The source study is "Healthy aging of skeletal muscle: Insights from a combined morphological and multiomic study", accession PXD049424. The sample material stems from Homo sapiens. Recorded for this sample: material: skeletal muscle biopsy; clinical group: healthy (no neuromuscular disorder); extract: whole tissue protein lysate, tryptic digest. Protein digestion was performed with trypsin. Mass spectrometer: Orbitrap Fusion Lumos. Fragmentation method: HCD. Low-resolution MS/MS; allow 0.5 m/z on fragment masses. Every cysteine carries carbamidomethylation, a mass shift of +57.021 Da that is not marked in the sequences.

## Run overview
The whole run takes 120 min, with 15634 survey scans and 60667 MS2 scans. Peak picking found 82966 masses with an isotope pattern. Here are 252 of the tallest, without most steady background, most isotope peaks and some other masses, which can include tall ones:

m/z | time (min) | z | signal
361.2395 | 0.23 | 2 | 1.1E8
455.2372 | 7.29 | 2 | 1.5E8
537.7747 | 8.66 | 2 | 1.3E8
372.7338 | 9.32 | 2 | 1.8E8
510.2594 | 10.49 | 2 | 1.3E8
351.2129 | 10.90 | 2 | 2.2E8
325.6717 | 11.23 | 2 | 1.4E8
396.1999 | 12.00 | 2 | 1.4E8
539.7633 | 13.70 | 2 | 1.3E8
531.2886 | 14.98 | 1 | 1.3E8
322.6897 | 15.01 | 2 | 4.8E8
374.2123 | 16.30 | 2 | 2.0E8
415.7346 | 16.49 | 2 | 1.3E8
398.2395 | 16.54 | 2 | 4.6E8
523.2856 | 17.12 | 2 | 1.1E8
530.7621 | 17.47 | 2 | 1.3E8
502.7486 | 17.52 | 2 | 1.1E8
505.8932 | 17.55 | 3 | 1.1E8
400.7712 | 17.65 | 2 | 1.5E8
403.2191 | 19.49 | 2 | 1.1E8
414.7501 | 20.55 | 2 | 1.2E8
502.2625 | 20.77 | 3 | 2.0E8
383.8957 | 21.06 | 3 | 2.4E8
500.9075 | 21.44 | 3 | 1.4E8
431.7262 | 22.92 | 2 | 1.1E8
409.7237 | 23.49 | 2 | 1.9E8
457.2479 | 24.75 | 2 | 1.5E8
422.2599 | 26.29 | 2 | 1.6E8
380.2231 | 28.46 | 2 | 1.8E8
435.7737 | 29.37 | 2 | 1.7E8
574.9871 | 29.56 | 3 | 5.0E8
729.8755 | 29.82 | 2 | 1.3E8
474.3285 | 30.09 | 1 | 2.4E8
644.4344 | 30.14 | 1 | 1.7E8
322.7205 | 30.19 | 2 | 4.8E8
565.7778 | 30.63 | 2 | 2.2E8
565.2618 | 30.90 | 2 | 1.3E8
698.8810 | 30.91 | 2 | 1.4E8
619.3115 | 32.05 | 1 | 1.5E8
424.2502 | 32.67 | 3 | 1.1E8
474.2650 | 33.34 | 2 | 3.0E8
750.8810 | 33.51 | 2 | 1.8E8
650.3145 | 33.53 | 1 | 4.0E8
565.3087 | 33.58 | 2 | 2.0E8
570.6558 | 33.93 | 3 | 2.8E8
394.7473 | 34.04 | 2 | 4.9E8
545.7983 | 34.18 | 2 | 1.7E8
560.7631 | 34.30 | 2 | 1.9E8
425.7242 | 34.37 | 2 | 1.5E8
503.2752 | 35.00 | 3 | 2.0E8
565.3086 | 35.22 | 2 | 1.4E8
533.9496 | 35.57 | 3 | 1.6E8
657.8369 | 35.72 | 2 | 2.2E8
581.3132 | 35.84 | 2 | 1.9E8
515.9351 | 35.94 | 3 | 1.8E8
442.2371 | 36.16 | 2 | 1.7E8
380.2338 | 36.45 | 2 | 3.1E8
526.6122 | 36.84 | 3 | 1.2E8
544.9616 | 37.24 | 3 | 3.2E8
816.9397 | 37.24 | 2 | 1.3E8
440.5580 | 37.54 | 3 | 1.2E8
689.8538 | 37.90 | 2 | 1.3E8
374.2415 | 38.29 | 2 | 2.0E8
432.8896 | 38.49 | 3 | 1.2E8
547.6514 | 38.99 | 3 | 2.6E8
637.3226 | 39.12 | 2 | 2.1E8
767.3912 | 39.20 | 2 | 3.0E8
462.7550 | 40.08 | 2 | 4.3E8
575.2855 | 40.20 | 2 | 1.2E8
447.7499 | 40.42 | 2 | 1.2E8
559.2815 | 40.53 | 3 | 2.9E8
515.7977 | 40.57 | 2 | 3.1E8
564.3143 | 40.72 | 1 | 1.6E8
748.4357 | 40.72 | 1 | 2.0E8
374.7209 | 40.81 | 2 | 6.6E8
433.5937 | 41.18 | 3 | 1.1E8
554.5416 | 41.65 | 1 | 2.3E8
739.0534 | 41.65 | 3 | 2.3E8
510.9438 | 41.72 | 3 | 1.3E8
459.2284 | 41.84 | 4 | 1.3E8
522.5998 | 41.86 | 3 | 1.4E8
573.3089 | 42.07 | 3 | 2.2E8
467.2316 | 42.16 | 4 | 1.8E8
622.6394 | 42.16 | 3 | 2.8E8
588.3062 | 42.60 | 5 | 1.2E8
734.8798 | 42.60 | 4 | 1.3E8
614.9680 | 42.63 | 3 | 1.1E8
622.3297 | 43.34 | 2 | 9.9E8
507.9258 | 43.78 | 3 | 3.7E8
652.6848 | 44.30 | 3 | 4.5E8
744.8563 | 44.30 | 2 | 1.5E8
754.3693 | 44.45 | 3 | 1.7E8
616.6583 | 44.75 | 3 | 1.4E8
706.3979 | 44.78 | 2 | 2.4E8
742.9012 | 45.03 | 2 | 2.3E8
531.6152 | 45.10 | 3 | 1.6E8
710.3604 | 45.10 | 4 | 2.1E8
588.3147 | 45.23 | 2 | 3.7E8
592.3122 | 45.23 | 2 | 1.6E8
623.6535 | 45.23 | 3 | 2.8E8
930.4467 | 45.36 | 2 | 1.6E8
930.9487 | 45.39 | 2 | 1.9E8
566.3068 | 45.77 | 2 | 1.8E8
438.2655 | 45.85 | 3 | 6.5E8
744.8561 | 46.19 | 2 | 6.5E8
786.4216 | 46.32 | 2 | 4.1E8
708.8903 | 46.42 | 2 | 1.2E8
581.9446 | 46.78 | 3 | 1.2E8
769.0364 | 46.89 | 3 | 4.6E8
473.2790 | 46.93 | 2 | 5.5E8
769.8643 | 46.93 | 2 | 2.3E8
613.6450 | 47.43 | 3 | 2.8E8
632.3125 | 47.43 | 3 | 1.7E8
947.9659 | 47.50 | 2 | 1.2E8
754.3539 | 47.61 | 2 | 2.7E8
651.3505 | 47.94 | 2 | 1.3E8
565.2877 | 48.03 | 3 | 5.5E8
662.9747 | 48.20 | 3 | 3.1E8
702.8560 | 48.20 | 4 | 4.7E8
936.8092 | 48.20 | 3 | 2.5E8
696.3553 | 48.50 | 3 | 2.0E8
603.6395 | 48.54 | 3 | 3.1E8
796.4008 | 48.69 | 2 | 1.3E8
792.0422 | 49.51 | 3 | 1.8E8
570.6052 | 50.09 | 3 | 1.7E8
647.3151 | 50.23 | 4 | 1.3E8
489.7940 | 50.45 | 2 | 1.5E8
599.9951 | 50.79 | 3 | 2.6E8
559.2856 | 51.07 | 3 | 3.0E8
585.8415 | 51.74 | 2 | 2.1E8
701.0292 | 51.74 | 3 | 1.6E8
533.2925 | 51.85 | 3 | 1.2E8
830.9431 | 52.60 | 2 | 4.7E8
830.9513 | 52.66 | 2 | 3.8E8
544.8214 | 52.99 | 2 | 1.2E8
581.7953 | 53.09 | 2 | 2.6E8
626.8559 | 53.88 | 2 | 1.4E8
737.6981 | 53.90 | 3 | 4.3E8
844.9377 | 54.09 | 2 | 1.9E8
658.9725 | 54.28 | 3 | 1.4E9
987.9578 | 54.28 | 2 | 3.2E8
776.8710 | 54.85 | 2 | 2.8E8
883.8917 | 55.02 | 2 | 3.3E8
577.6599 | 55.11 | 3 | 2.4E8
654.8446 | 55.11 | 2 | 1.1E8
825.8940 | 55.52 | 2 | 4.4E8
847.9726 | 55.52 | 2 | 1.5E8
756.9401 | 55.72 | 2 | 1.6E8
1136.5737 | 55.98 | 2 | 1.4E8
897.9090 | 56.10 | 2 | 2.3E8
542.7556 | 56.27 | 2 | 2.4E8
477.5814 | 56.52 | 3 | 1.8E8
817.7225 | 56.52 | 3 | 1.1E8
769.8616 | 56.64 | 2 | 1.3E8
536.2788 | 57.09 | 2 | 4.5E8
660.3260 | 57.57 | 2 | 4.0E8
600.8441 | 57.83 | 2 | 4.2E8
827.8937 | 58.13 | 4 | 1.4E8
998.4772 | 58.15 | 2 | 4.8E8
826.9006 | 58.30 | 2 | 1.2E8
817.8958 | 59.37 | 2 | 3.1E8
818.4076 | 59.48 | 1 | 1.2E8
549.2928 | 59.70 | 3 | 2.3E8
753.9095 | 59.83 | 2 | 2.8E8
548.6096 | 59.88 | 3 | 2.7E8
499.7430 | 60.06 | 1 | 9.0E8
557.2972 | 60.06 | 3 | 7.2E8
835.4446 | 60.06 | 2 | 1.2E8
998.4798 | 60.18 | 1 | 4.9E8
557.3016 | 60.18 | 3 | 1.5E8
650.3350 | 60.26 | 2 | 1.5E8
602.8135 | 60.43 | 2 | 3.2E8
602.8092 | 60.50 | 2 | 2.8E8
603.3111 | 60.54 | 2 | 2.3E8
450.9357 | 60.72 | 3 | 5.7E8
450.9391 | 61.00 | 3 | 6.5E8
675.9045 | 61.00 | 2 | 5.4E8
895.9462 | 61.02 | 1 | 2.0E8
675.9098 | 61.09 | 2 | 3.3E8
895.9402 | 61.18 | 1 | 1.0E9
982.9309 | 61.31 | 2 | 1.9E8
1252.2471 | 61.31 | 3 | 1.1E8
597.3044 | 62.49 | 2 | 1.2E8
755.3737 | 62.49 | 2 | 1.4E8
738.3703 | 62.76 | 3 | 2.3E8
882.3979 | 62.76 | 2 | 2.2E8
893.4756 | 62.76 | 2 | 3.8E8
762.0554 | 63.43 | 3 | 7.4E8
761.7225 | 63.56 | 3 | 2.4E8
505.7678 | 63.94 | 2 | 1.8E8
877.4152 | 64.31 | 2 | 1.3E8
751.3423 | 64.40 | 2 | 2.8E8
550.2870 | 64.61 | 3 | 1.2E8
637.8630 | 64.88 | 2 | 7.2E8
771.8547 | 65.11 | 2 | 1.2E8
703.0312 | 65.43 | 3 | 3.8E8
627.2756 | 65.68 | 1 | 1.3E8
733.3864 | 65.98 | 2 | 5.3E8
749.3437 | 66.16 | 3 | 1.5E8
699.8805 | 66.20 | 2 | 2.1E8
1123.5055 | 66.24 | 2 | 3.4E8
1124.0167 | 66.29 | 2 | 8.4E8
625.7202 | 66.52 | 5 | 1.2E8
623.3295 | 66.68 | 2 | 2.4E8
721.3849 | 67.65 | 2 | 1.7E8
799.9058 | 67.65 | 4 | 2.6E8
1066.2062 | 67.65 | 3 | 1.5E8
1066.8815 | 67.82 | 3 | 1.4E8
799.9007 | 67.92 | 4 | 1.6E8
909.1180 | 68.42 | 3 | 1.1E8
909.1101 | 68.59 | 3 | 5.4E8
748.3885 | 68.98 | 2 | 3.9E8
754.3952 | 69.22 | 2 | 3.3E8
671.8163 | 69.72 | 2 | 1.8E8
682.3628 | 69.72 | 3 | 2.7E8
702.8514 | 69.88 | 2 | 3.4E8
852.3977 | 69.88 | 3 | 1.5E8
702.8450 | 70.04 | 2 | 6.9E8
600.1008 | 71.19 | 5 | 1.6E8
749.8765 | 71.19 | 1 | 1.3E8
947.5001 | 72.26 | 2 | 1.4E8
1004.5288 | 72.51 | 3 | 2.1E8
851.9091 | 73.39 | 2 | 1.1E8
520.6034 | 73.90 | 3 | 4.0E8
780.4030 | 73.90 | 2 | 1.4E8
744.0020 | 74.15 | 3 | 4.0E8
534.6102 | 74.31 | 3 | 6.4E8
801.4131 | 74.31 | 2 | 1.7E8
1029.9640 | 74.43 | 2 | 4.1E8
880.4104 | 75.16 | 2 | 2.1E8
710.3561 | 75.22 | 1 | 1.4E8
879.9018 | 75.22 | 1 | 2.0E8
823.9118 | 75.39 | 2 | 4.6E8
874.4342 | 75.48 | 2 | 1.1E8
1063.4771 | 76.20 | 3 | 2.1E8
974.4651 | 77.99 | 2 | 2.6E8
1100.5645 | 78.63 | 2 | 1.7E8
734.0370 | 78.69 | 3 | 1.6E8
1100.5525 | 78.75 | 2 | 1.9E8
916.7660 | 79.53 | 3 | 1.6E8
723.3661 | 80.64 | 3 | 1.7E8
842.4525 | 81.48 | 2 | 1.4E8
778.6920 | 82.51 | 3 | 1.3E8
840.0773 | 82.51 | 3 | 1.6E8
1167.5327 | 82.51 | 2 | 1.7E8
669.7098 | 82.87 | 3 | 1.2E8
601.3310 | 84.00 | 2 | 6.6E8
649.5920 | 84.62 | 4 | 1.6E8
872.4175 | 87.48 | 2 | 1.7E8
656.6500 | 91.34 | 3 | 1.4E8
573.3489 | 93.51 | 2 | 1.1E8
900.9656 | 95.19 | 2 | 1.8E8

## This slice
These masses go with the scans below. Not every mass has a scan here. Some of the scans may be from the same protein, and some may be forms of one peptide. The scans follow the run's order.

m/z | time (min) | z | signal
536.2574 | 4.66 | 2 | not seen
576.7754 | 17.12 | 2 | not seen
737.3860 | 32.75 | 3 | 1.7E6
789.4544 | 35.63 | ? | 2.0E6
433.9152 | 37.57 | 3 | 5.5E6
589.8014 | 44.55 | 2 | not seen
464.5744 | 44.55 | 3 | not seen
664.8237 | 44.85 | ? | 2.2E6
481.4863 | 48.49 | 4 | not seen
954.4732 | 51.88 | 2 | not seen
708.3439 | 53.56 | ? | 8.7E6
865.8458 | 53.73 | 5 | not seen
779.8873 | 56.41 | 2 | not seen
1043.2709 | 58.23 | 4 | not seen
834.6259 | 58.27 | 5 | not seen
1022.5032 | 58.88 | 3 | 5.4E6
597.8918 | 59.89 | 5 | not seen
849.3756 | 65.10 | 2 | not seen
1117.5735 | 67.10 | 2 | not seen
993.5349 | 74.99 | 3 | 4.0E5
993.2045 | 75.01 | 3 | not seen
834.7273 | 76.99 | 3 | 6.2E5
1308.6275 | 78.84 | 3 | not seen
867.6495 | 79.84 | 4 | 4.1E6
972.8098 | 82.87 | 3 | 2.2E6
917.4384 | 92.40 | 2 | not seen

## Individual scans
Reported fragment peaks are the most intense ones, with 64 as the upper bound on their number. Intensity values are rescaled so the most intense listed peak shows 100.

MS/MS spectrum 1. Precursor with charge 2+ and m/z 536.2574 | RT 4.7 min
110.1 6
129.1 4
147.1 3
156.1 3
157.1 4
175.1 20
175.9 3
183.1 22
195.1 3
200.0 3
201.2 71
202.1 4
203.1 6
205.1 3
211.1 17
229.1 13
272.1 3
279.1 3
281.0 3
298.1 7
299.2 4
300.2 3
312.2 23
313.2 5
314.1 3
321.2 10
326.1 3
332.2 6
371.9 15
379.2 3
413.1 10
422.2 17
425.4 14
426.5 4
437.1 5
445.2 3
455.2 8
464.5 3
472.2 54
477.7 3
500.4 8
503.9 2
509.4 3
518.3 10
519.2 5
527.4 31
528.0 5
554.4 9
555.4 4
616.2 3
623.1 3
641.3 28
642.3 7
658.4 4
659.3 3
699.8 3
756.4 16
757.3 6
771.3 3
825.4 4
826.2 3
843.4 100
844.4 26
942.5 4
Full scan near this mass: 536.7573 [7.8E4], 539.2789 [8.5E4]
Peak labels:
* 175.1 = y1 +R
* 312.2 = y2 +H
* 425.4 = y3 +I
* 554.4 = y4 +E
* 641.3 = y5 +S
* 321.2 = y5(2+)
* 756.4 = y6 +D
* 843.4 = y7 +S
* 422.2 = y7(2+)
* 942.5 = y8 +V
* 472.2 = y8(2+)
* 229.1 = b2 +EV
* 518.3 = b5 +SDS
* 825.4 = y7-H2O
* 211.1 = b2-H2O
* 298.1 = b3-H2O
* 413.1 = b4-H2O
* 500.4 = b5-H2O
* 201.2 = a2
* 527.4 = precursor-H2O(2+)
* 110.1 = imm(H)
* 426.5 = y3 13C
* 555.4 = y4 13C
* 642.3 = y5 13C
* 757.3 = y6 13C
* 844.4 = y7 13C
Rank 1: EVSDSEIHR, probability 99%

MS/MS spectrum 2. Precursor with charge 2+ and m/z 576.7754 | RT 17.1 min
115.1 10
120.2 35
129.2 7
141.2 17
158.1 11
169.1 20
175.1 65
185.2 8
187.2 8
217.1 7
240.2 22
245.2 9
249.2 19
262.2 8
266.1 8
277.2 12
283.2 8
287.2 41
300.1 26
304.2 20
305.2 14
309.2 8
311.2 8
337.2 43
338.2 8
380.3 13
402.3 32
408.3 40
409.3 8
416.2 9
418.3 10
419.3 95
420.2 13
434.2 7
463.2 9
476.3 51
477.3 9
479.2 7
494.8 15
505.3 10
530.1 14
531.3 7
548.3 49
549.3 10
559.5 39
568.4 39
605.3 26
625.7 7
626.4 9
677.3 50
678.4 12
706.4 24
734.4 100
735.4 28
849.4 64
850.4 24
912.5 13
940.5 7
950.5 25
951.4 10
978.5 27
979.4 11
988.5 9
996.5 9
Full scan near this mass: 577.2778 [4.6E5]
Peak labels:
* 175.1 = y1 +R
* 419.3 = y3 +PF
* 548.3 = y4 +E
* 677.3 = y5 +E
* 849.4 = y7 +GD
* 304.2 = b2 +FR
* 476.3 = b4 +GD
* 605.3 = b5 +E
* 734.4 = b6 +E
* 978.5 = b8 +PF
* 158.1 = y1-NH3
* 402.3 = y3-NH3
* 988.5 = y8-NH3
* 287.2 = b2-NH3
* 706.4 = a6
* 950.5 = a8
* 416.2 = b7(2+) or y7-H2O(2+)
* 420.2 = y3 13C
* 477.3 = b4 13C
* 549.3 = y4 13C
* 678.4 = y5 13C
* 735.4 = b6 13C
* 850.4 = y7 13C
* 979.4 = b8 13C
Rank 1: FRGDEEPFR, probability 99%

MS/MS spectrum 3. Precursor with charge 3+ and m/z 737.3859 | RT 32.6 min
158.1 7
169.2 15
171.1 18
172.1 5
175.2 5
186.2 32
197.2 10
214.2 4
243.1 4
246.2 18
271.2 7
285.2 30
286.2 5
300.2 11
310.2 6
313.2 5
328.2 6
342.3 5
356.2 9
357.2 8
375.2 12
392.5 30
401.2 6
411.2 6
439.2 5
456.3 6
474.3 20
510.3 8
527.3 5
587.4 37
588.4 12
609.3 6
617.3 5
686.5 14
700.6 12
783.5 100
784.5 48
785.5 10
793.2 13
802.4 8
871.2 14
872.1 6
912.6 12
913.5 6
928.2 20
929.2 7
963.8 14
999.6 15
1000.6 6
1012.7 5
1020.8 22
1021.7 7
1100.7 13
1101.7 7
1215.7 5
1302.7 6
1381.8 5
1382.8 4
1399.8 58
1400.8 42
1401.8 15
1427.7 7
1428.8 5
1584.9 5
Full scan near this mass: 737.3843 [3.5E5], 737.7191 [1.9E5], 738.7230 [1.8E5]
Peak labels:
* 175.2 = y1 +R
* 246.2 = y2 +A
* 375.2 = y3 +E
* 474.3 = y4 +V
* 587.4 = y5 +L
* 686.5 = y6 +V
* 783.5 = y7 +P
* 392.5 = y7(2+)
* 912.6 = y8 +E
* 999.6 = y9 +S
* 1100.7 = y10 +T
* 1215.7 = y11 +D
* 1302.7 = y12 +S
* 1399.8 = y13 +P
* 700.6 = y13(2+)
* 1584.9 = y15 +GK
* 793.2 = y15(2+)
* 871.2 = y17(2+) +GV
* 928.2 = y18(2+) +N
* 963.8 = y19(2+) +A
* 1020.8 = y20(2+) +N
* 171.1 = b2 +AV
* 285.2 = b3 +N
* 356.2 = b4 +A
* 527.3 = b6 +NG
* 342.3 = b8(2+) +VG
* 1427.7 = b15
* 158.1 = y1-NH3
* 456.3 = y4-H2O
* 1381.8 = y13-H2O
* 609.3 = b7-NH3
* 328.2 = a4
* 510.3 = b6-NH3 or y14(3+)
* 588.4 = y5 13C
* 784.5 = y7 13C
* 913.5 = y8 13C
* 1000.6 = y9 13C
* 1101.7 = y10 13C
* 1382.8 = y13-H2O 13C
* 1400.8 = y13 13C
* 1428.8 = b15 13C
Rank 1: AVNANGVGKPSDTSEPVLVEAR, probability 99%

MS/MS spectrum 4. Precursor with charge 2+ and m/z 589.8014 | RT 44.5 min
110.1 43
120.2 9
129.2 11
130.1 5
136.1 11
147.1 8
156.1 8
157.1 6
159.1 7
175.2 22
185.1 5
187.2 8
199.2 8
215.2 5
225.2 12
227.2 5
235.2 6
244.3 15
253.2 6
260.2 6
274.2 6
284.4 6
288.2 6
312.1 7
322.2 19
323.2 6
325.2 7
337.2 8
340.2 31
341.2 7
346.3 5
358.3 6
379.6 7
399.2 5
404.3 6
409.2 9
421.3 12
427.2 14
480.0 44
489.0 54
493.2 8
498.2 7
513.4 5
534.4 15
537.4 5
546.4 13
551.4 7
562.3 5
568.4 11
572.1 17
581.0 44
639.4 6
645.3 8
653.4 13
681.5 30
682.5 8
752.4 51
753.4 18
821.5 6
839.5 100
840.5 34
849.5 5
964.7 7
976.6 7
Peak labels:
* 175.2 = y1 +R
* 274.2 = y2 +V
* 421.3 = y3 +F
* 534.4 = y4 +L
* 681.5 = y5 +F
* 752.4 = y6 +A
* 839.5 = y7 +S
* 489.0 = y8(2+) +H
* 546.4 = y9(2+) +D
* 340.2 = b3 +SDH
* 427.2 = b4 +S
* 498.2 = b5 +A
* 645.3 = b6 +F
* 404.3 = y3-NH3
* 821.5 = y7-H2O
* 480.0 = y8-H2O(2+)
* 185.1 = b2-H2O
* 322.2 = b3-H2O
* 409.2 = b4-H2O
* 312.1 = a3
* 399.2 = a4
* 581.0 = precursor-H2O(2+)
* 110.1 = imm(H)
* 120.2 = imm(F)
* 682.5 = y5 13C
* 753.4 = y6 13C
* 840.5 = y7 13C
Rank 1: SDHSAFLFVR, probability 99%

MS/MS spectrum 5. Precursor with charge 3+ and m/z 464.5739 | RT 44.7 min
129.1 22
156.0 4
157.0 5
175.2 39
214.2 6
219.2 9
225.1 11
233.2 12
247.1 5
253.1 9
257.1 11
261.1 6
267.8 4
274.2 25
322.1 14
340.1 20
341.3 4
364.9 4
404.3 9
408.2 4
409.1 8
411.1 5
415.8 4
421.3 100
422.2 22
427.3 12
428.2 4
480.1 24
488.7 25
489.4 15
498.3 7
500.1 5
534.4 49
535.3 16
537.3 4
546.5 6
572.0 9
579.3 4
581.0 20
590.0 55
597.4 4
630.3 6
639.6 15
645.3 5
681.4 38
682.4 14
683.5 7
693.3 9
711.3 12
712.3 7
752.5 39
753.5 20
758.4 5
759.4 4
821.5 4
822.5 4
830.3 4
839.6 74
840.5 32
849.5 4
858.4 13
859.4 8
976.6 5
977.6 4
Relative to scan 4, this peptide measures about 213.11 Da heavier. Recurring here: scan 4's y2, y3, y4, y5, y6, y7, y8(2+) and y9(2+). Shifted by that mass: scan 4's b5 to 711.3 (b8 here), b6 to 858.4 (b9 here).
Peak labels:
* 175.2 = y1 +R
* 274.2 = y2 +V
* 421.3 = y3 +F
* 534.4 = y4 +L
* 267.8 = y4(2+)
* 681.4 = y5 +F
* 752.5 = y6 +A
* 839.6 = y7 +S
* 976.6 = y8 +H
* 488.7 = y8(2+)
* 546.5 = y9(2+) +D
* 590.0 = y10(2+) +S
* 639.6 = y11(2+) +V
* 214.2 = b3 +GGV
* 711.3 = b8
* 858.4 = b9 +F
* 257.1 = y2-NH3
* 404.3 = y3-NH3
* 821.5 = y7-H2O
* 581.0 = y10-H2O(2+)
* 630.3 = y11-H2O(2+)
* 693.3 = b8-H2O
* 422.2 = y3 13C
* 535.3 = y4 13C
* 682.4 = y5 13C
* 712.3 = b8 13C
* 753.5 = y6 13C
* 840.5 = y7 13C
* 859.4 = b9 13C
Rank 1: GGVSDHSAFLFVR, probability 99%

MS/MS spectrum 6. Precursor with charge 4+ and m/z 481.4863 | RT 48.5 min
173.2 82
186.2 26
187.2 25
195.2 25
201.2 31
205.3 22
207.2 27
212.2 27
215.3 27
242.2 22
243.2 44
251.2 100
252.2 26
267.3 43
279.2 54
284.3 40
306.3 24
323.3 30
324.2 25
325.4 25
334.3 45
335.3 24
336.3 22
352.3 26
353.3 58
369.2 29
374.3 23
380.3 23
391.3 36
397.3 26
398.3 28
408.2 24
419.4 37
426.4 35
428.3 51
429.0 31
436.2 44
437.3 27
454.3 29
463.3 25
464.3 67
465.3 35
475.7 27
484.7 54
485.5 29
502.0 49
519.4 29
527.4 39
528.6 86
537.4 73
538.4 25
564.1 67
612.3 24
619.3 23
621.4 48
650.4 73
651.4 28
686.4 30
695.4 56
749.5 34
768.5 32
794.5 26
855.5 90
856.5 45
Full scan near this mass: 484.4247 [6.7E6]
Peak labels:
* 284.3 = y2 +HK
* 397.3 = y3 +L
* 621.4 = y5 +SH
* 768.5 = y6 +F
* 855.5 = y7 +S
* 484.7 = y8(2+) +L
* 528.6 = y9(2+) +S
* 564.1 = y10(2+) +A
* 749.5 = y14(2+)
* 279.2 = b2 +MF
* 426.4 = b3 +F
* 612.3 = b5 +GE
* 695.4 = b13(2+)
* 380.3 = y3-NH3
* 408.2 = b3-H2O
* 686.4 = b13-H2O(2+)
* 251.2 = a2
* 398.3 = a3
* 856.5 = y7 13C
Rank 1: MFFGEGQASLSFSHLHK, probability 99%

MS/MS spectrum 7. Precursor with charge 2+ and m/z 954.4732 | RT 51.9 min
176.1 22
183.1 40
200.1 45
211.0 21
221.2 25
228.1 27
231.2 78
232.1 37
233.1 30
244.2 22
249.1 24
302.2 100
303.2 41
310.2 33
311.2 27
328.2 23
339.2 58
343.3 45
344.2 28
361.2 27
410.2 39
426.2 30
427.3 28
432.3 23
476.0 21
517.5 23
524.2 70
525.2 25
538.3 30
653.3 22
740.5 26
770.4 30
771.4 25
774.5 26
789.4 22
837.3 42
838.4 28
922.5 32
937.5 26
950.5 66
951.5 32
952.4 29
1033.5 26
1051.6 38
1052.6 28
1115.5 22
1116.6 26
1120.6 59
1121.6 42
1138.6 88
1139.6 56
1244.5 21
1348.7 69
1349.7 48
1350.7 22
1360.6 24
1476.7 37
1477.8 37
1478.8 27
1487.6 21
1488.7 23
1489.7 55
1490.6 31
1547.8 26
Peak labels:
* 233.1 = y2 +DV
* 361.2 = y3 +Q
* 432.3 = y4 +A
* 770.4 = y7 +PIQ
* 524.2 = b5
* 837.3 = b8 +PSE
* 950.5 = b9 +I
* 476.0 = b9(2+)
* 1051.6 = b10 +T
* 1138.6 = b11 +S
* 1348.7 = b13 +PI
* 1476.7 = b14 +Q
* 1547.8 = b15 +A
* 774.5 = b15(2+)
* 1033.5 = b10-H2O
* 525.2 = b5 13C
* 838.4 = b8 13C
* 951.5 = b9 13C
* 1052.6 = b10 13C
* 1139.6 = b11 13C
* 1349.7 = b13 13C
* 1477.8 = b14 13C
Rank 1: HGLSEPSEITSPIQAQDV, probability 99%

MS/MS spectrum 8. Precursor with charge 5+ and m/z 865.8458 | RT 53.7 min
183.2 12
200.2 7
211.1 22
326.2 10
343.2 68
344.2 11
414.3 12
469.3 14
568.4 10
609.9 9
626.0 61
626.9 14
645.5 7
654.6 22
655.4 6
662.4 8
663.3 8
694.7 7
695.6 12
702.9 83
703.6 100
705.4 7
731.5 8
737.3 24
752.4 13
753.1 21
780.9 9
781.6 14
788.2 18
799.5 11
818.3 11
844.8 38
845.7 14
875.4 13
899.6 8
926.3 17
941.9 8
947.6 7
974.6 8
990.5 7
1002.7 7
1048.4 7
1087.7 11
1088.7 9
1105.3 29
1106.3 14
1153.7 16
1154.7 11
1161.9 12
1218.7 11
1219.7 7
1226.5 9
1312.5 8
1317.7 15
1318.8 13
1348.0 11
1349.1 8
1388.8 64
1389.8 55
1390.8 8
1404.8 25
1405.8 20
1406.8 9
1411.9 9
Peak labels:
* 662.4 = y6
* 799.5 = y7 +H
* 1153.7 = y11
* 626.0 = y12(2+) +P
* 654.6 = y13(2+) +G
* 1404.8 = y14 +P
* 702.9 = y14(2+)
* 1002.7 = y20(2+)
* 469.3 = b4
* 568.4 = b5 +V
* 705.4 = b6 +H
* 947.6 = b8 +LE
* 788.2 = b14(2+)
* 844.8 = b15(2+) +I
* 926.3 = b16(2+) +Y
* 990.5 = b17(2+) +Q
* 1105.3 = b19(2+) +DD
* 1161.9 = b20(2+) +L
* 1226.5 = b21(2+) +E
* 1312.5 = b23(2+) +GD
* 875.4 = b23(3+)
* 1348.0 = b24(2+) +A
* 974.6 = b26(3+) +QV
* 752.4 = b13(2+) or y15(2+)
* 1411.9 = y27(2+) or b25(2+)
* 1154.7 = y11 13C
* 1405.8 = y14 13C
Rank 1: RLQAVHLEGEKEIAIYQDDLEGDAQVPGPPTGVHASEISR, probability 99%

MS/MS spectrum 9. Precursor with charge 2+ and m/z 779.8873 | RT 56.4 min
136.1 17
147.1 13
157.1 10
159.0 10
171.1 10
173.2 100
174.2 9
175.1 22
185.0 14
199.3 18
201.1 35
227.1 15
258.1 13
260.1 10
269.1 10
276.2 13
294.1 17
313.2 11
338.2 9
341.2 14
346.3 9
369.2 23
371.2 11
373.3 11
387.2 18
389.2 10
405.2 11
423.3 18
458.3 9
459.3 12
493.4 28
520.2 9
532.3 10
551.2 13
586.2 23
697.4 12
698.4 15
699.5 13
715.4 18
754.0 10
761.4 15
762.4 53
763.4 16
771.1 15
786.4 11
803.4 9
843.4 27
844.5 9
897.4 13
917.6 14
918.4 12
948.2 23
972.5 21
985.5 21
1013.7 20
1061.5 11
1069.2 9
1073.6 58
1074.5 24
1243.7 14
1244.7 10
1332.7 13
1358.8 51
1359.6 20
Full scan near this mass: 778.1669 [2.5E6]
Peak labels:
* 147.1 = y1 +K
* 294.1 = y2 +F
* 423.3 = y3 +E
* 586.2 = y4 +Y
* 786.4 = y6 +SL
* 843.4 = y7 +G
* 972.5 = y8 +E
* 1073.6 = y9 +T
* 1243.7 = y11 +GL
* 1358.8 = y12 +D
* 201.1 = b2 +TV
* 373.3 = b4 +DG
* 276.2 = y2-H2O
* 405.2 = y3-H2O
* 698.4 = b7-H2O
* 173.2 = a2
* 458.3 = a5
* 771.1 = precursor-H2O(2+)
* 136.1 = imm(Y)
* 844.5 = y7 13C
* 1074.5 = y9 13C
* 1244.7 = y11 13C
* 1359.6 = y12 13C
Rank 1: TVDGLTEGSLYEFK, probability 99%

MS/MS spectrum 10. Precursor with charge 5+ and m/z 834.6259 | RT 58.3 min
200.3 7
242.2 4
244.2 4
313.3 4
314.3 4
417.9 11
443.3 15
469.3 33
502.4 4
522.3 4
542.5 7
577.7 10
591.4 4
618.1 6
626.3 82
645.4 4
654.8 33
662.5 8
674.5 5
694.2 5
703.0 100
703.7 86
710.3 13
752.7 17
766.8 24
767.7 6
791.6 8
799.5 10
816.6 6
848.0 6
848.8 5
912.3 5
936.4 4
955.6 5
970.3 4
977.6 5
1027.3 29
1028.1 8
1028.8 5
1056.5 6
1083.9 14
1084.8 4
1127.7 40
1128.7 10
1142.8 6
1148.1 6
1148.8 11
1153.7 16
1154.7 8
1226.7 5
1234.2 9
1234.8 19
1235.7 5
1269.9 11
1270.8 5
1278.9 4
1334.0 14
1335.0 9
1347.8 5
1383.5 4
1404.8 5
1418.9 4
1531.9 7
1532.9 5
Relative to scan 8, the neutral mass is about 156.10 Da lighter. Recurring here: that scan's y7, y11, y13(2+), y14 and y14(2+). Shifted by that mass, divided by the ion's charge: scan 8's b4 to 313.3 (b3 here), b8 to 791.6 (b7 here), b14(2+) to 710.3 (b13(2+) here), b15(2+) to 766.8 (b14(2+) here), b19(2+) to 1027.3 (b18(2+) here).
Peak labels:
* 591.4 = y5
* 799.5 = y7 +HA
* 955.6 = y9 +GV
* 1056.5 = y10 +T
* 1153.7 = y11 +P
* 577.7 = y11(2+)
* 654.8 = y13(2+) +GP
* 1404.8 = y14 +P
* 703.0 = y14(2+)
* 752.7 = y15(2+) +V
* 816.6 = y16(2+) +Q
* 242.2 = b2 +LQ
* 313.3 = b3 +A
* 791.6 = b7
* 977.6 = b9 +GE
* 1234.8 = b11 +KE
* 618.1 = b11(2+)
* 1347.8 = b12 +I
* 674.5 = b12(2+)
* 1418.9 = b13 +A
* 710.3 = b13(2+)
* 1531.9 = b14 +I
* 766.8 = b14(2+)
* 1027.3 = b18(2+)
* 1083.9 = b19(2+) +L
* 1148.1 = b20(2+) +E
* 1234.2 = b22(2+) +GD
* 1269.9 = b23(2+) +A
* 1334.0 = b24(2+) +Q
* 1383.5 = b25(2+) +V
* 244.2 = y2-H2O
* 662.5 = y6 or b6
* 1154.7 = y11 13C
* 1235.7 = b11 13C
Rank 1: LQAVHLEGEKEIAIYQDDLEGDAQVPGPPTGVHASEISR, probability 99%

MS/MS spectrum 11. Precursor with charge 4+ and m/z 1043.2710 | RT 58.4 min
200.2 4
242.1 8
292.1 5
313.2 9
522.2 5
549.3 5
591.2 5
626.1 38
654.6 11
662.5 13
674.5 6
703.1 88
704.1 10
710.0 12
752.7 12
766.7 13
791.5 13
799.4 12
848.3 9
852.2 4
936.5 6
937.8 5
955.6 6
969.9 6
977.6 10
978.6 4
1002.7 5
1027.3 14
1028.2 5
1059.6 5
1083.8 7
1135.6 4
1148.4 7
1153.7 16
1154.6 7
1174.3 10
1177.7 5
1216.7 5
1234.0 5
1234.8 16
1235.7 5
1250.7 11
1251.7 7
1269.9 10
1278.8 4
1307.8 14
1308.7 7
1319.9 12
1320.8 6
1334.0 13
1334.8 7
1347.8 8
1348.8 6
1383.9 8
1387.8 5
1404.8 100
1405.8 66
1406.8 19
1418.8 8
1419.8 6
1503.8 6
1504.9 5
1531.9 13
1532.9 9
Peak labels:
* 799.4 = y7
* 955.6 = y9 +GV
* 1153.7 = y11 +PT
* 1250.7 = y12 +P
* 1307.8 = y13 +G
* 654.6 = y13(2+)
* 1404.8 = y14 +P
* 703.1 = y14(2+)
* 1503.8 = y15 +V
* 752.7 = y15(2+)
* 852.2 = y17(2+) +AQ
* 1002.7 = y20(2+) +EGD
* 1174.3 = y23(2+) +DDL
* 242.1 = b2 +LQ
* 313.2 = b3 +A
* 549.3 = b5 +VH
* 791.5 = b7 +LE
* 977.6 = b9 +GE
* 1347.8 = b12 +KEI
* 674.5 = b12(2+)
* 1418.8 = b13 +A
* 710.0 = b13(2+)
* 1531.9 = b14 +I
* 766.7 = b14(2+)
* 848.3 = b15(2+) +Y
* 1383.9 = b25(2+)
* 1135.6 = y11-H2O
* 1387.8 = y14-NH3
* 1216.7 = b11-H2O
* 1319.9 = a12
* 626.1 = y19(3+) or y12(2+)
* 662.5 = y6 or b6
* 1234.8 = b11 or b22(2+)
* 978.6 = b9 13C
* 1154.6 = y11 13C
* 1251.7 = y12 13C
* 1308.7 = y13 13C
* 1348.8 = b12 13C
* 1405.8 = y14 13C
* 1419.8 = b13 13C
* 1504.9 = y15 13C
* 1532.9 = b14 13C
Rank 1: LQAVHLEGEKEIAIYQ[Deamidated]DDLEGDAQVPGPPTGVHASEISR, probability 40% / LQAVHLEGEKEIAIYQDDLEGDAQVPGPPTGVHASEISR at M+1, probability 25% / LQAVHLEGEKEIAIYQDDLEGDAQ[Deamidated]VPGPPTGVHASEISR, probability 25%

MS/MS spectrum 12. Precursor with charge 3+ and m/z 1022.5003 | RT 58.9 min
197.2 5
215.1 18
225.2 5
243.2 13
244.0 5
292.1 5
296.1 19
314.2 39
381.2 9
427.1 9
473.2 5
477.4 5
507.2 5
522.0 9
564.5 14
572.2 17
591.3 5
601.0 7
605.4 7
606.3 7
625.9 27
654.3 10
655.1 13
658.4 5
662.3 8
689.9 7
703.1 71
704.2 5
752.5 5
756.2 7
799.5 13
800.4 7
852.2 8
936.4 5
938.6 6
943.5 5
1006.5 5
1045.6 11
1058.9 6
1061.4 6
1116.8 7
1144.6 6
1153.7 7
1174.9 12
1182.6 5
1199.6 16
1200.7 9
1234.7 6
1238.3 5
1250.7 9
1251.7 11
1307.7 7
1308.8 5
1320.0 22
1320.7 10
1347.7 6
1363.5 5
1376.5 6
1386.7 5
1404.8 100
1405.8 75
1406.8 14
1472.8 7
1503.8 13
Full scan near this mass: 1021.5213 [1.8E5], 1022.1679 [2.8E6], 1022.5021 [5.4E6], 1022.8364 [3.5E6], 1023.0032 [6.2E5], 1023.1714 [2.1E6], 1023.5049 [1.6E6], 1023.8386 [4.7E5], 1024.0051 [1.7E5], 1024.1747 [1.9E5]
Peak labels:
* 591.3 = y5
* 662.3 = y6 +A
* 799.5 = y7 +H
* 1153.7 = y11
* 1250.7 = y12 +P
* 1307.7 = y13 +G
* 654.3 = y13(2+)
* 1404.8 = y14 +P
* 703.1 = y14(2+)
* 1503.8 = y15 +V
* 752.5 = y15(2+)
* 852.2 = y17(2+) +AQ
* 1116.8 = y22(2+)
* 1238.3 = y24(2+) +QD
* 1320.0 = y25(2+) +Y
* 243.2 = b2 +EI
* 314.2 = b3 +A
* 1386.7 = y14-H2O
* 225.2 = b2-H2O
* 215.1 = a2
* 625.9 = y12(2+) or y19(3+)
* 800.4 = y7 13C
* 1308.8 = y13 13C
* 1405.8 = y14 13C
Rank 1: EIAIYQDDLEGDAQVPGPPTGVHASEISR at M+1, probability 60% / EIAIYQDDLEGDAQ[Deamidated]VPGPPTGVHASEISR, probability 15% / EIAIYQ[Deamidated]DDLEGDAQVPGPPTGVHASEISR, probability 10%

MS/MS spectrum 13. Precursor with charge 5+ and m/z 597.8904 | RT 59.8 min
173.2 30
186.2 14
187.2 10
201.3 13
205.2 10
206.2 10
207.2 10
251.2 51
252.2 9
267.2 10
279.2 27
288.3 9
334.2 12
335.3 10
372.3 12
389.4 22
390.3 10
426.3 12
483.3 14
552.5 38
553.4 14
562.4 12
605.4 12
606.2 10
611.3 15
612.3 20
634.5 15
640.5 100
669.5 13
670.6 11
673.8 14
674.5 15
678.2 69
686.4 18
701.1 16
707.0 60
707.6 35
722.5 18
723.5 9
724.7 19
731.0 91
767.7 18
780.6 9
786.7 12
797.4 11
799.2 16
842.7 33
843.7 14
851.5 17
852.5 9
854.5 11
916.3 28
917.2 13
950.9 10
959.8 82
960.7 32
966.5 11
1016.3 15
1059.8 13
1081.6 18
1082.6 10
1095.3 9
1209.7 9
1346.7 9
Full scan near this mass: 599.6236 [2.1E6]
Against scan 6, the neutral mass is about 1062.50 Da heavier. Recurring here: that scan's b2, b3 and b5. Shifted by that mass, divided by the ion's charge: scan 6's y2 to 1346.7 (y11 here), y8(2+) to 1016.3 (y17(2+) here), y9(2+) to 1059.8 (y18(2+) here), y10(2+) to 1095.3 (y19(2+) here).
Peak labels:
* 288.3 = y2 +LR
* 389.4 = y3 +T
* 552.5 = y4 +Y
* 722.5 = y6 +GL
* 851.5 = y7 +E
* 966.5 = y8 +D
* 1081.6 = y9 +D
* 1209.7 = y10 +K
* 1346.7 = y11 +H
* 799.2 = y13(2+) +HL
* 842.7 = y14(2+) +S
* 562.4 = y14(3+)
* 916.3 = y15(2+) +F
* 611.3 = y15(3+)
* 959.8 = y16(2+) +S
* 1016.3 = y17(2+) +L
* 1059.8 = y18(2+) +S
* 707.0 = y18(3+)
* 1095.3 = y19(2+) +A
* 854.5 = y23(3+)
* 279.2 = b2 +MF
* 426.3 = b3 +F
* 483.3 = b4 +G
* 612.3 = b5 +E
* 669.5 = b6 +G
* 797.4 = b7 +Q
* 372.3 = y3-NH3
* 686.4 = b13-H2O(2+)
* 251.2 = a2
* 553.4 = y4 13C
* 723.5 = y6 13C
* 852.5 = y7 13C
* 1082.6 = y9 13C
Rank 1: MFFGEGQASLSFSHLHKDDEGLYTLR, probability 99%

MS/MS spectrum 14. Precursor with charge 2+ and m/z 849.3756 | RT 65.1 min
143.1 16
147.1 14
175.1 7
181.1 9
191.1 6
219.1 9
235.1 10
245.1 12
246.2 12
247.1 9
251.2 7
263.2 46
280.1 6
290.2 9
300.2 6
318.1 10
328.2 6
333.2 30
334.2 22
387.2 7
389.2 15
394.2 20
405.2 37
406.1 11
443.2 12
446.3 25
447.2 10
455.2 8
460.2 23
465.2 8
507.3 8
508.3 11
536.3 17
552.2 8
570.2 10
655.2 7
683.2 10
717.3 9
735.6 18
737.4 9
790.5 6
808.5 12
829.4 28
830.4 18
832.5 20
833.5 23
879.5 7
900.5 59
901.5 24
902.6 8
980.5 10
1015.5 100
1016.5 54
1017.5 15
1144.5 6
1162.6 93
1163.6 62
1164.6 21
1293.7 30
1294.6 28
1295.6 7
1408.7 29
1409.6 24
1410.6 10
Peak labels:
* 147.1 = y1 +K
* 246.2 = y2 +V
* 333.2 = y3 +S
* 446.3 = y4 +I
* 829.4 = y9
* 900.5 = y10 +A
* 1015.5 = y11 +D
* 1162.6 = y12 +F
* 1293.7 = y13 +M
* 1408.7 = y14 +D
* 143.1 = b2 +AA
* 290.2 = b3 +F
* 405.2 = b4 +D
* 536.3 = b5 +M
* 683.2 = b6 +F
* 1144.5 = y12-H2O
* 387.2 = b4-H2O
* 655.2 = a6
* 508.3 = a5 or y11(2+)
* 406.1 = b4 13C
* 447.2 = y4 13C
* 830.4 = y9 13C
* 901.5 = y10 13C
* 1016.5 = y11 13C
* 1163.6 = y12 13C
* 1294.6 = y13 13C
* 1409.6 = y14 13C
Rank 1: AAFDMFDADGGGD[Dehydrated]ISVK, probability 45% / AAFDMFDAD[Dehydrated]GGGDISVK, probability 40%
The site of the modification is ambiguous.

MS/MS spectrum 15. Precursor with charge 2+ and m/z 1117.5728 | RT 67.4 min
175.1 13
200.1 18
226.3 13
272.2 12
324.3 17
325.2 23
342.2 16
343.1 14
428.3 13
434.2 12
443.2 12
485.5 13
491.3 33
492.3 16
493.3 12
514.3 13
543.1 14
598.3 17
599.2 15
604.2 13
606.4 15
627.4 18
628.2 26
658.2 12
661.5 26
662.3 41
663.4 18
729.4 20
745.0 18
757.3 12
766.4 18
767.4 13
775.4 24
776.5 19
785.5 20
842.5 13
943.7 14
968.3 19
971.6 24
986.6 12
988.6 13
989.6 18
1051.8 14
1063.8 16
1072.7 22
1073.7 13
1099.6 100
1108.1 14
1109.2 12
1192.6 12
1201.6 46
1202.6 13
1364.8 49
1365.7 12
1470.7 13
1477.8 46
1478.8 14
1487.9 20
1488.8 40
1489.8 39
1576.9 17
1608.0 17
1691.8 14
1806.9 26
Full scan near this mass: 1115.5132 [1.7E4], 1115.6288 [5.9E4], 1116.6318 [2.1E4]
Peak labels:
* 175.1 = y1 +R
* 628.2 = y5
* 842.5 = y7 +TL
* 971.6 = y8 +E
* 1072.7 = y9 +T
* 1201.6 = y10 +E
* 1364.8 = y11 +Y
* 1477.8 = y12 +L
* 1576.9 = y13 +V
* 1691.8 = y14 +D
* 1806.9 = y15 +D
* 968.3 = y16(2+) +K
* 428.3 = b3 +WLK
* 543.1 = b4 +D
* 658.2 = b5 +D
* 757.3 = b6 +V
* 514.3 = y4-NH3
* 272.2 = a2
* 729.4 = a6
* 1073.7 = y9 13C
* 1202.6 = y10 13C
* 1365.7 = y11 13C
* 1478.8 = y12 13C
Rank 1: WLKDDVLYETETLPNLER, probability 99%

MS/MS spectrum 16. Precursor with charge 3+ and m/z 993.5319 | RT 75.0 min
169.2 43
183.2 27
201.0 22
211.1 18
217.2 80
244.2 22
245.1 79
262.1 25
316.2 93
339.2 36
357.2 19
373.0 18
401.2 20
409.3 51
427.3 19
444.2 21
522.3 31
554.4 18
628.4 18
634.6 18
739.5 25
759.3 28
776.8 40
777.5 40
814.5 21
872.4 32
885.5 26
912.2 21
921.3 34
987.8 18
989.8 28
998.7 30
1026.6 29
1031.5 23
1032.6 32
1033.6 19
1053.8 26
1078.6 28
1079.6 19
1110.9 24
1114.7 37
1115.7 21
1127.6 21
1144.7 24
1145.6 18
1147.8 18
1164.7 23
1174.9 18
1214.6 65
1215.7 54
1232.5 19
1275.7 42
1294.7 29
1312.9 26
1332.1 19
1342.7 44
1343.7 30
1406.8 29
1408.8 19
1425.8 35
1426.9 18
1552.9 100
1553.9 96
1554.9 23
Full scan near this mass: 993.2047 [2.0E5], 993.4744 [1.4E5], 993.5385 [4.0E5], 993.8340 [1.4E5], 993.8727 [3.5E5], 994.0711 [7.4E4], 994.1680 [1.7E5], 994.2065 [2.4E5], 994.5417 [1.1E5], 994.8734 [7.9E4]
Peak labels:
* 262.1 = y2 +DK
* 409.3 = y3 +F
* 522.3 = y4 +I
* 814.5 = y6 +YE
* 885.5 = y7 +A
* 998.7 = y8 +L
* 1127.6 = y9 +E
* 1214.6 = y10 +S
* 1342.7 = y11 +K
* 1552.9 = y13 +PL
* 1110.9 = y19(2+)
* 1232.5 = y21(2+) +NE
* 1275.7 = y22(2+) +S
* 1332.1 = y23(2+) +L
* 912.2 = y24(3+) +A
* 245.1 = b2 +LM
* 316.2 = b3 +A
* 759.3 = b7
* 872.4 = b8 +I
* 1164.7 = b21(2+)
* 244.2 = y2-H2O
* 1408.8 = b13-H2O
* 217.2 = a2
* 776.8 = y13(2+) or b21(3+)
* 987.8 = precursor-H2O(3+)
* 1215.7 = y10 13C
* 1343.7 = y11 13C
* 1553.9 = y13 13C
Rank 1: LMALSNEIKN[Deamidated]PTIPLKSELAYEIFDK, probability 35%

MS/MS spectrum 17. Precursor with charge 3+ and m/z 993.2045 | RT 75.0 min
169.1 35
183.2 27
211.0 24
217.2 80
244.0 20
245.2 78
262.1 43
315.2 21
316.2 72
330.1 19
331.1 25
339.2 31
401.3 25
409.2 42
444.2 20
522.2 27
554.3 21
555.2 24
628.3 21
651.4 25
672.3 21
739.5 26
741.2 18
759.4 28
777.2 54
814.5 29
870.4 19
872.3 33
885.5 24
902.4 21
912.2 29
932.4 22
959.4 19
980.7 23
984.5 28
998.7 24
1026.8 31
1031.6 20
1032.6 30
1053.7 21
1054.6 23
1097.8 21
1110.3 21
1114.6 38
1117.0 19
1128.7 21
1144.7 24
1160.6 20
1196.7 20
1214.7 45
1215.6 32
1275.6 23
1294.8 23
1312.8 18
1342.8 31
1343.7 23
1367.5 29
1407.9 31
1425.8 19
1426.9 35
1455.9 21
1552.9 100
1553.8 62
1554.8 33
Peak labels:
* 262.1 = y2 +DK
* 409.2 = y3 +F
* 651.4 = y5 +EI
* 814.5 = y6 +Y
* 885.5 = y7 +A
* 998.7 = y8 +L
* 1214.7 = y10 +SE
* 1342.8 = y11 +K
* 1455.9 = y12 +L
* 1552.9 = y13 +P
* 777.2 = y13(2+)
* 932.4 = y16(2+) +PTI
* 1053.7 = y18(2+) +KN
* 1110.3 = y19(2+) +I
* 1275.6 = y22(2+) +SNE
* 1367.5 = y24(2+) +AL
* 912.2 = y24(3+)
* 245.2 = b2 +LM
* 316.2 = b3 +A
* 759.4 = b7
* 1114.6 = b10 +IKN
* 1312.8 = b12 +PT
* 1425.8 = b13 +I
* 1196.7 = y10-H2O
* 1294.8 = b12-H2O
* 217.2 = a2
* 401.3 = a4
* 980.7 = y17-H2O(2+) or y8-H2O
* 1215.6 = y10 13C
* 1343.7 = y11 13C
* 1553.8 = y13 13C
Rank 1: LMALSNEIKNPTIPLKSELAYEIFDK, probability 99%

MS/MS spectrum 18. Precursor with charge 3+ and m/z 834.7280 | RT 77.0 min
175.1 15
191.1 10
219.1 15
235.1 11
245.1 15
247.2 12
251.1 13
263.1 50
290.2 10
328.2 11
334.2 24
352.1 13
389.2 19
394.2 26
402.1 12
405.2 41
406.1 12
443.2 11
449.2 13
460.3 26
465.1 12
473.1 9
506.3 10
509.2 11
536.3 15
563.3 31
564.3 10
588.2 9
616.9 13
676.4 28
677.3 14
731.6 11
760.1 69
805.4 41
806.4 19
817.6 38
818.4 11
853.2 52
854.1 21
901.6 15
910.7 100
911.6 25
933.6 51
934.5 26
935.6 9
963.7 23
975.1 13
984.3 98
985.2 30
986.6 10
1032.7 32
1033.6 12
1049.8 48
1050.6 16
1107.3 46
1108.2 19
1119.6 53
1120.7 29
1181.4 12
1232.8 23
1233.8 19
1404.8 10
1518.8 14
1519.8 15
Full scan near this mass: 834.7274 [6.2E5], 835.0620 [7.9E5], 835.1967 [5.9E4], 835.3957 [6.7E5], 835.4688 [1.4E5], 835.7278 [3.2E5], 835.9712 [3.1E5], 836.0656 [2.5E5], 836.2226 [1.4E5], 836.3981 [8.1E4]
Peak labels:
* 175.1 = y1 +R
* 506.3 = y4 +TVM
* 563.3 = y5 +G
* 676.4 = y6 +L
* 805.4 = y7 +E
* 933.6 = y8 +K
* 1032.7 = y9 +V
* 1119.6 = y10 +S
* 1232.8 = y11 +I
* 616.9 = y11(2+)
* 1404.8 = y13 +GD
* 731.6 = y14(2+) +G
* 1518.8 = y15 +G
* 760.1 = y15(2+)
* 817.6 = y16(2+) +D
* 853.2 = y17(2+) +A
* 910.7 = y18(2+) +D
* 1107.3 = y21(2+) +DMF
* 290.2 = b3 +AAF
* 536.3 = b5 +DM
* 901.6 = y18-H2O(2+)
* 975.1 = y19-H2O(2+)
* 405.2 = b4 or y3
* 984.3 = y19(2+) or b9
* 1049.8 = y20(2+) or b21(2+)
* 564.3 = y5 13C
* 677.3 = y6 13C
* 806.4 = y7 13C
* 934.5 = y8 13C
* 1033.6 = y9 13C
* 1120.7 = y10 13C
* 1233.8 = y11 13C
* 1519.8 = y15 13C
Rank 1: AAFDMFDADGGGDISVKELGTVMR, probability 99%

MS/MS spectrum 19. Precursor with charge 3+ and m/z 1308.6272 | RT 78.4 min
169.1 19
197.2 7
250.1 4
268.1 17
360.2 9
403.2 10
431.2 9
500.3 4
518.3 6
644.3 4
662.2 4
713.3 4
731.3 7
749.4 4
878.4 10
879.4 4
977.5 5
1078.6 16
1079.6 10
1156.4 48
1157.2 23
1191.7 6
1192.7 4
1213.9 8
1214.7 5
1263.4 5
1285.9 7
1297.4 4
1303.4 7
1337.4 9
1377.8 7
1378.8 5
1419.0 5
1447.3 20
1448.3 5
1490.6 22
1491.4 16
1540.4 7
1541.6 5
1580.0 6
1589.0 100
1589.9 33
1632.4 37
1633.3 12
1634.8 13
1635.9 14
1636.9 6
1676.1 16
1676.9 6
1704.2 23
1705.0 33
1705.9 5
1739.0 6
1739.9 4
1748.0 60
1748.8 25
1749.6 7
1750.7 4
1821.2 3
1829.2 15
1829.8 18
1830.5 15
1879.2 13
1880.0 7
Peak labels:
* 878.4 = y8
* 977.5 = y9 +V
* 1078.6 = y10 +T
* 1191.7 = y11 +I
* 1377.8 = y12 +W
* 1634.8 = y15 +AGE
* 1156.4 = y20(2+)
* 1263.4 = y22(2+) +VD
* 1490.6 = y26(2+)
* 1704.2 = y31(2+)
* 1829.2 = y33(2+) +YS
* 169.1 = b2 +AP
* 431.2 = b4 +VY
* 662.2 = b7 +SGS
* 749.4 = b8 +S
* 250.1 = b3-H2O
* 500.3 = b5-H2O
* 644.3 = b7-H2O
* 731.3 = b8-H2O
* 403.2 = a4
* 268.1 = b3 or y5(2+)
* 879.4 = y8 13C
* 1079.6 = y10 13C
* 1192.7 = y11 13C
* 1378.8 = y12 13C
* 1635.9 = y15 13C
Rank 1: APVYSGSSPVSGYFVDFREEDAGEWITVNQTTTASR, probability 90%

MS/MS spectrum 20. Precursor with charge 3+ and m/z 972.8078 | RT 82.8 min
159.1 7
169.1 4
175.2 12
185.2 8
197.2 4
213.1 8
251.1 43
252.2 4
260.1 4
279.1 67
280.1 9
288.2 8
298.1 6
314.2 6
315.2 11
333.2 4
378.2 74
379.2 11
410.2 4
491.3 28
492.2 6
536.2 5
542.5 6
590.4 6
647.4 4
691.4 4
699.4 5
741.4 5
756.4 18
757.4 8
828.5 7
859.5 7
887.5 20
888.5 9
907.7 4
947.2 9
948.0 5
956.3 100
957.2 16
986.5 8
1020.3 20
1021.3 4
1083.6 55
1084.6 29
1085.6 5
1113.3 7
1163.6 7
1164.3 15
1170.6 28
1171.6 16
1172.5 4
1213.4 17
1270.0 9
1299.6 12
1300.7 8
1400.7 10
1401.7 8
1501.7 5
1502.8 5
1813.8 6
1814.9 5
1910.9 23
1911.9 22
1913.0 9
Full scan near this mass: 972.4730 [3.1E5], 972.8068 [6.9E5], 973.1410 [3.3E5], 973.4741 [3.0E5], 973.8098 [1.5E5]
Peak labels:
* 175.2 = y1 +R
* 536.2 = y4 +FVD
* 699.4 = y5 +Y
* 756.4 = y6 +G
* 887.5 = y7 +M
* 986.5 = y8 +V
* 1083.6 = y9 +P
* 542.5 = y9(2+)
* 1170.6 = y10 +S
* 1299.6 = y11 +E
* 1400.7 = y12 +T
* 1501.7 = y13 +T
* 956.3 = y17(2+)
* 1020.3 = y18(2+) +K
* 1164.3 = y20(2+) +TW
* 1213.4 = y21(2+) +V
* 1270.0 = y22(2+) +I
* 279.1 = b2 +DY
* 378.2 = b3 +V
* 491.3 = b4 +I
* 590.4 = b5 +V
* 691.4 = b6 +T
* 251.1 = a2
* 159.1 = imm(W)
* 379.2 = b3 13C
* 492.2 = b4 13C
* 757.4 = y6 13C
* 888.5 = y7 13C
* 1171.6 = y10 13C
* 1300.7 = y11 13C
* 1401.7 = y12 13C
* 1502.8 = y13 13C
Rank 1: DYVIVTWKPPN[Deamidated]TTTESPVMGYFVDR, probability 75% / DYVIVTWKPPNTTTESPVMGYFVDR at M+1, probability 5%
The extra dalton could be deamidation or an isotope peak.

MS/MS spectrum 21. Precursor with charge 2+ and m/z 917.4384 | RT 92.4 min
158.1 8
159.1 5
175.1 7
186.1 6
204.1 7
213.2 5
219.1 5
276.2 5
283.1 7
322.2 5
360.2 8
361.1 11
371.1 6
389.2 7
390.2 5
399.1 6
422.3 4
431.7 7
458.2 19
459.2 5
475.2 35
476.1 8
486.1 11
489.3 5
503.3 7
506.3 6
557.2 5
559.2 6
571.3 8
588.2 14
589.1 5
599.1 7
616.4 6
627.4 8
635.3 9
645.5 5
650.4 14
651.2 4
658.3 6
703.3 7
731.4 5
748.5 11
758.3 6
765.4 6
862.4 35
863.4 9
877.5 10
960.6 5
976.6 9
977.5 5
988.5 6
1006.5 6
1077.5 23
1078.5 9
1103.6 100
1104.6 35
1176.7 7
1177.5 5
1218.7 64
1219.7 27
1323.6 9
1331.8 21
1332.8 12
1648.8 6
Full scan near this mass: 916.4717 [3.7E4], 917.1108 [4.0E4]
Peak labels:
* 175.1 = y1 +R
* 635.3 = y5
* 748.5 = y6 +L
* 877.5 = y7 +E
* 1006.5 = y8 +E
* 1103.6 = y9 +P
* 1218.7 = y10 +D
* 1331.8 = y11 +I
* 1648.8 = y14 +D[Dehydrated]GY
* 186.1 = b2 +NA
* 283.1 = b3 +D[Dehydrated]
* 503.3 = b5 +GY
* 616.4 = b6 +I
* 731.4 = b7 +D
* 988.5 = y8-H2O
* 486.1 = b5-NH3
* 599.1 = b6-NH3
* 475.2 = a5
* 588.2 = a6
* 703.3 = a7
* 158.1 = a2 or y1-NH3
* 1104.6 = y9 13C
* 1219.7 = y10 13C
* 1332.8 = y11 13C
Rank 1: NAD[Dehydrated]GYIDPEELAEIFR, probability 90%

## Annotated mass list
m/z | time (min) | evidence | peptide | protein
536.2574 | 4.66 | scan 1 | EVSDSEIHR | MYOM2
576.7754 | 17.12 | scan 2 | FRGDEEPFR | MYOM2
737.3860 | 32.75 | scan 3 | AVNANGVGKPSDTSEPVLVEAR | MYOM2
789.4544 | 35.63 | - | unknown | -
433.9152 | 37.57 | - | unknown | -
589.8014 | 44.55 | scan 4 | SDHSAFLFVR | MYOM2
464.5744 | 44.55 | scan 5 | GGVSDHSAFLFVR | MYOM2
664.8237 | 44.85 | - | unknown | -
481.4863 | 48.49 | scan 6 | MFFGEGQASLSFSHLHK | MYOM2
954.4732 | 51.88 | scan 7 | HGLSEPSEITSPIQAQDV | MYOM2
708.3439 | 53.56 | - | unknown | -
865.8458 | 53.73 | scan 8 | RLQAVHLEGEKEIAIYQDDLEGDAQVPGPPTGVHASEISR | MYOM2
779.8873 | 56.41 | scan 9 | TVDGLTEGSLYEFK | MYOM2
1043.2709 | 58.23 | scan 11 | LQAVHLEGEKEIAIYQ[Deamidated]DDLEGDAQVPGPPTGVHASEISR (modification uncertain) | MYOM2
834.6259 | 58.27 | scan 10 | LQAVHLEGEKEIAIYQDDLEGDAQVPGPPTGVHASEISR | MYOM2
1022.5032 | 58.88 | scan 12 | EIAIYQDDLEGDAQVPGPPTGVHASEISR at M+1 (modification uncertain) | MYOM2
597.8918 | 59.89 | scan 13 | MFFGEGQASLSFSHLHKDDEGLYTLR | MYOM2
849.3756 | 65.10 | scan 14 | AAFDMFDADGGGD[Dehydrated]ISVK (site uncertain) | TNNC2
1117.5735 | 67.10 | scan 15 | WLKDDVLYETETLPNLER | MYOM2
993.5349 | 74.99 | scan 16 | LMALSNEIKN[Deamidated]PTIPLKSELAYEIFDK (only a guess) | MYOM2, if the peptide is right
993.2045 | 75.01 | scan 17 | LMALSNEIKNPTIPLKSELAYEIFDK | MYOM2
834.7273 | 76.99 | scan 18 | AAFDMFDADGGGDISVKELGTVMR | TNNC2
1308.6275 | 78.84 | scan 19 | APVYSGSSPVSGYFVDFREEDAGEWITVNQTTTASR | MYOM2
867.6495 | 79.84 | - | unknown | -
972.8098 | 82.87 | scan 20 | DYVIVTWKPPN[Deamidated]TTTESPVMGYFVDR (uncertain) | MYOM2
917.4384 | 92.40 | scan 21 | NAD[Dehydrated]GYIDPEELAEIFR | TNNC2

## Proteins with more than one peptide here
- Scans 1, 2, 3, 4, 5, 6, 7, 8, 9, 10, 11, 12, 13, 15, 17, 19 and 20: 16 peptides of Myomesin-2 (MYOM2, P54296). These scans cover residues 249-257, 331-356, 361-373, 397-421, 485-524, 591-608, 771-784, 835-870, 889-910, 1004-1029, 1055-1063 and 1163-1180 of its 1465 residues. Scan 16 may belong here too.
- Scans 14, 18 and 21: 3 peptides of Troponin C, skeletal muscle (TNNC2, P02585). These scans cover residues 22-45 and 106-121 of its 160 residues.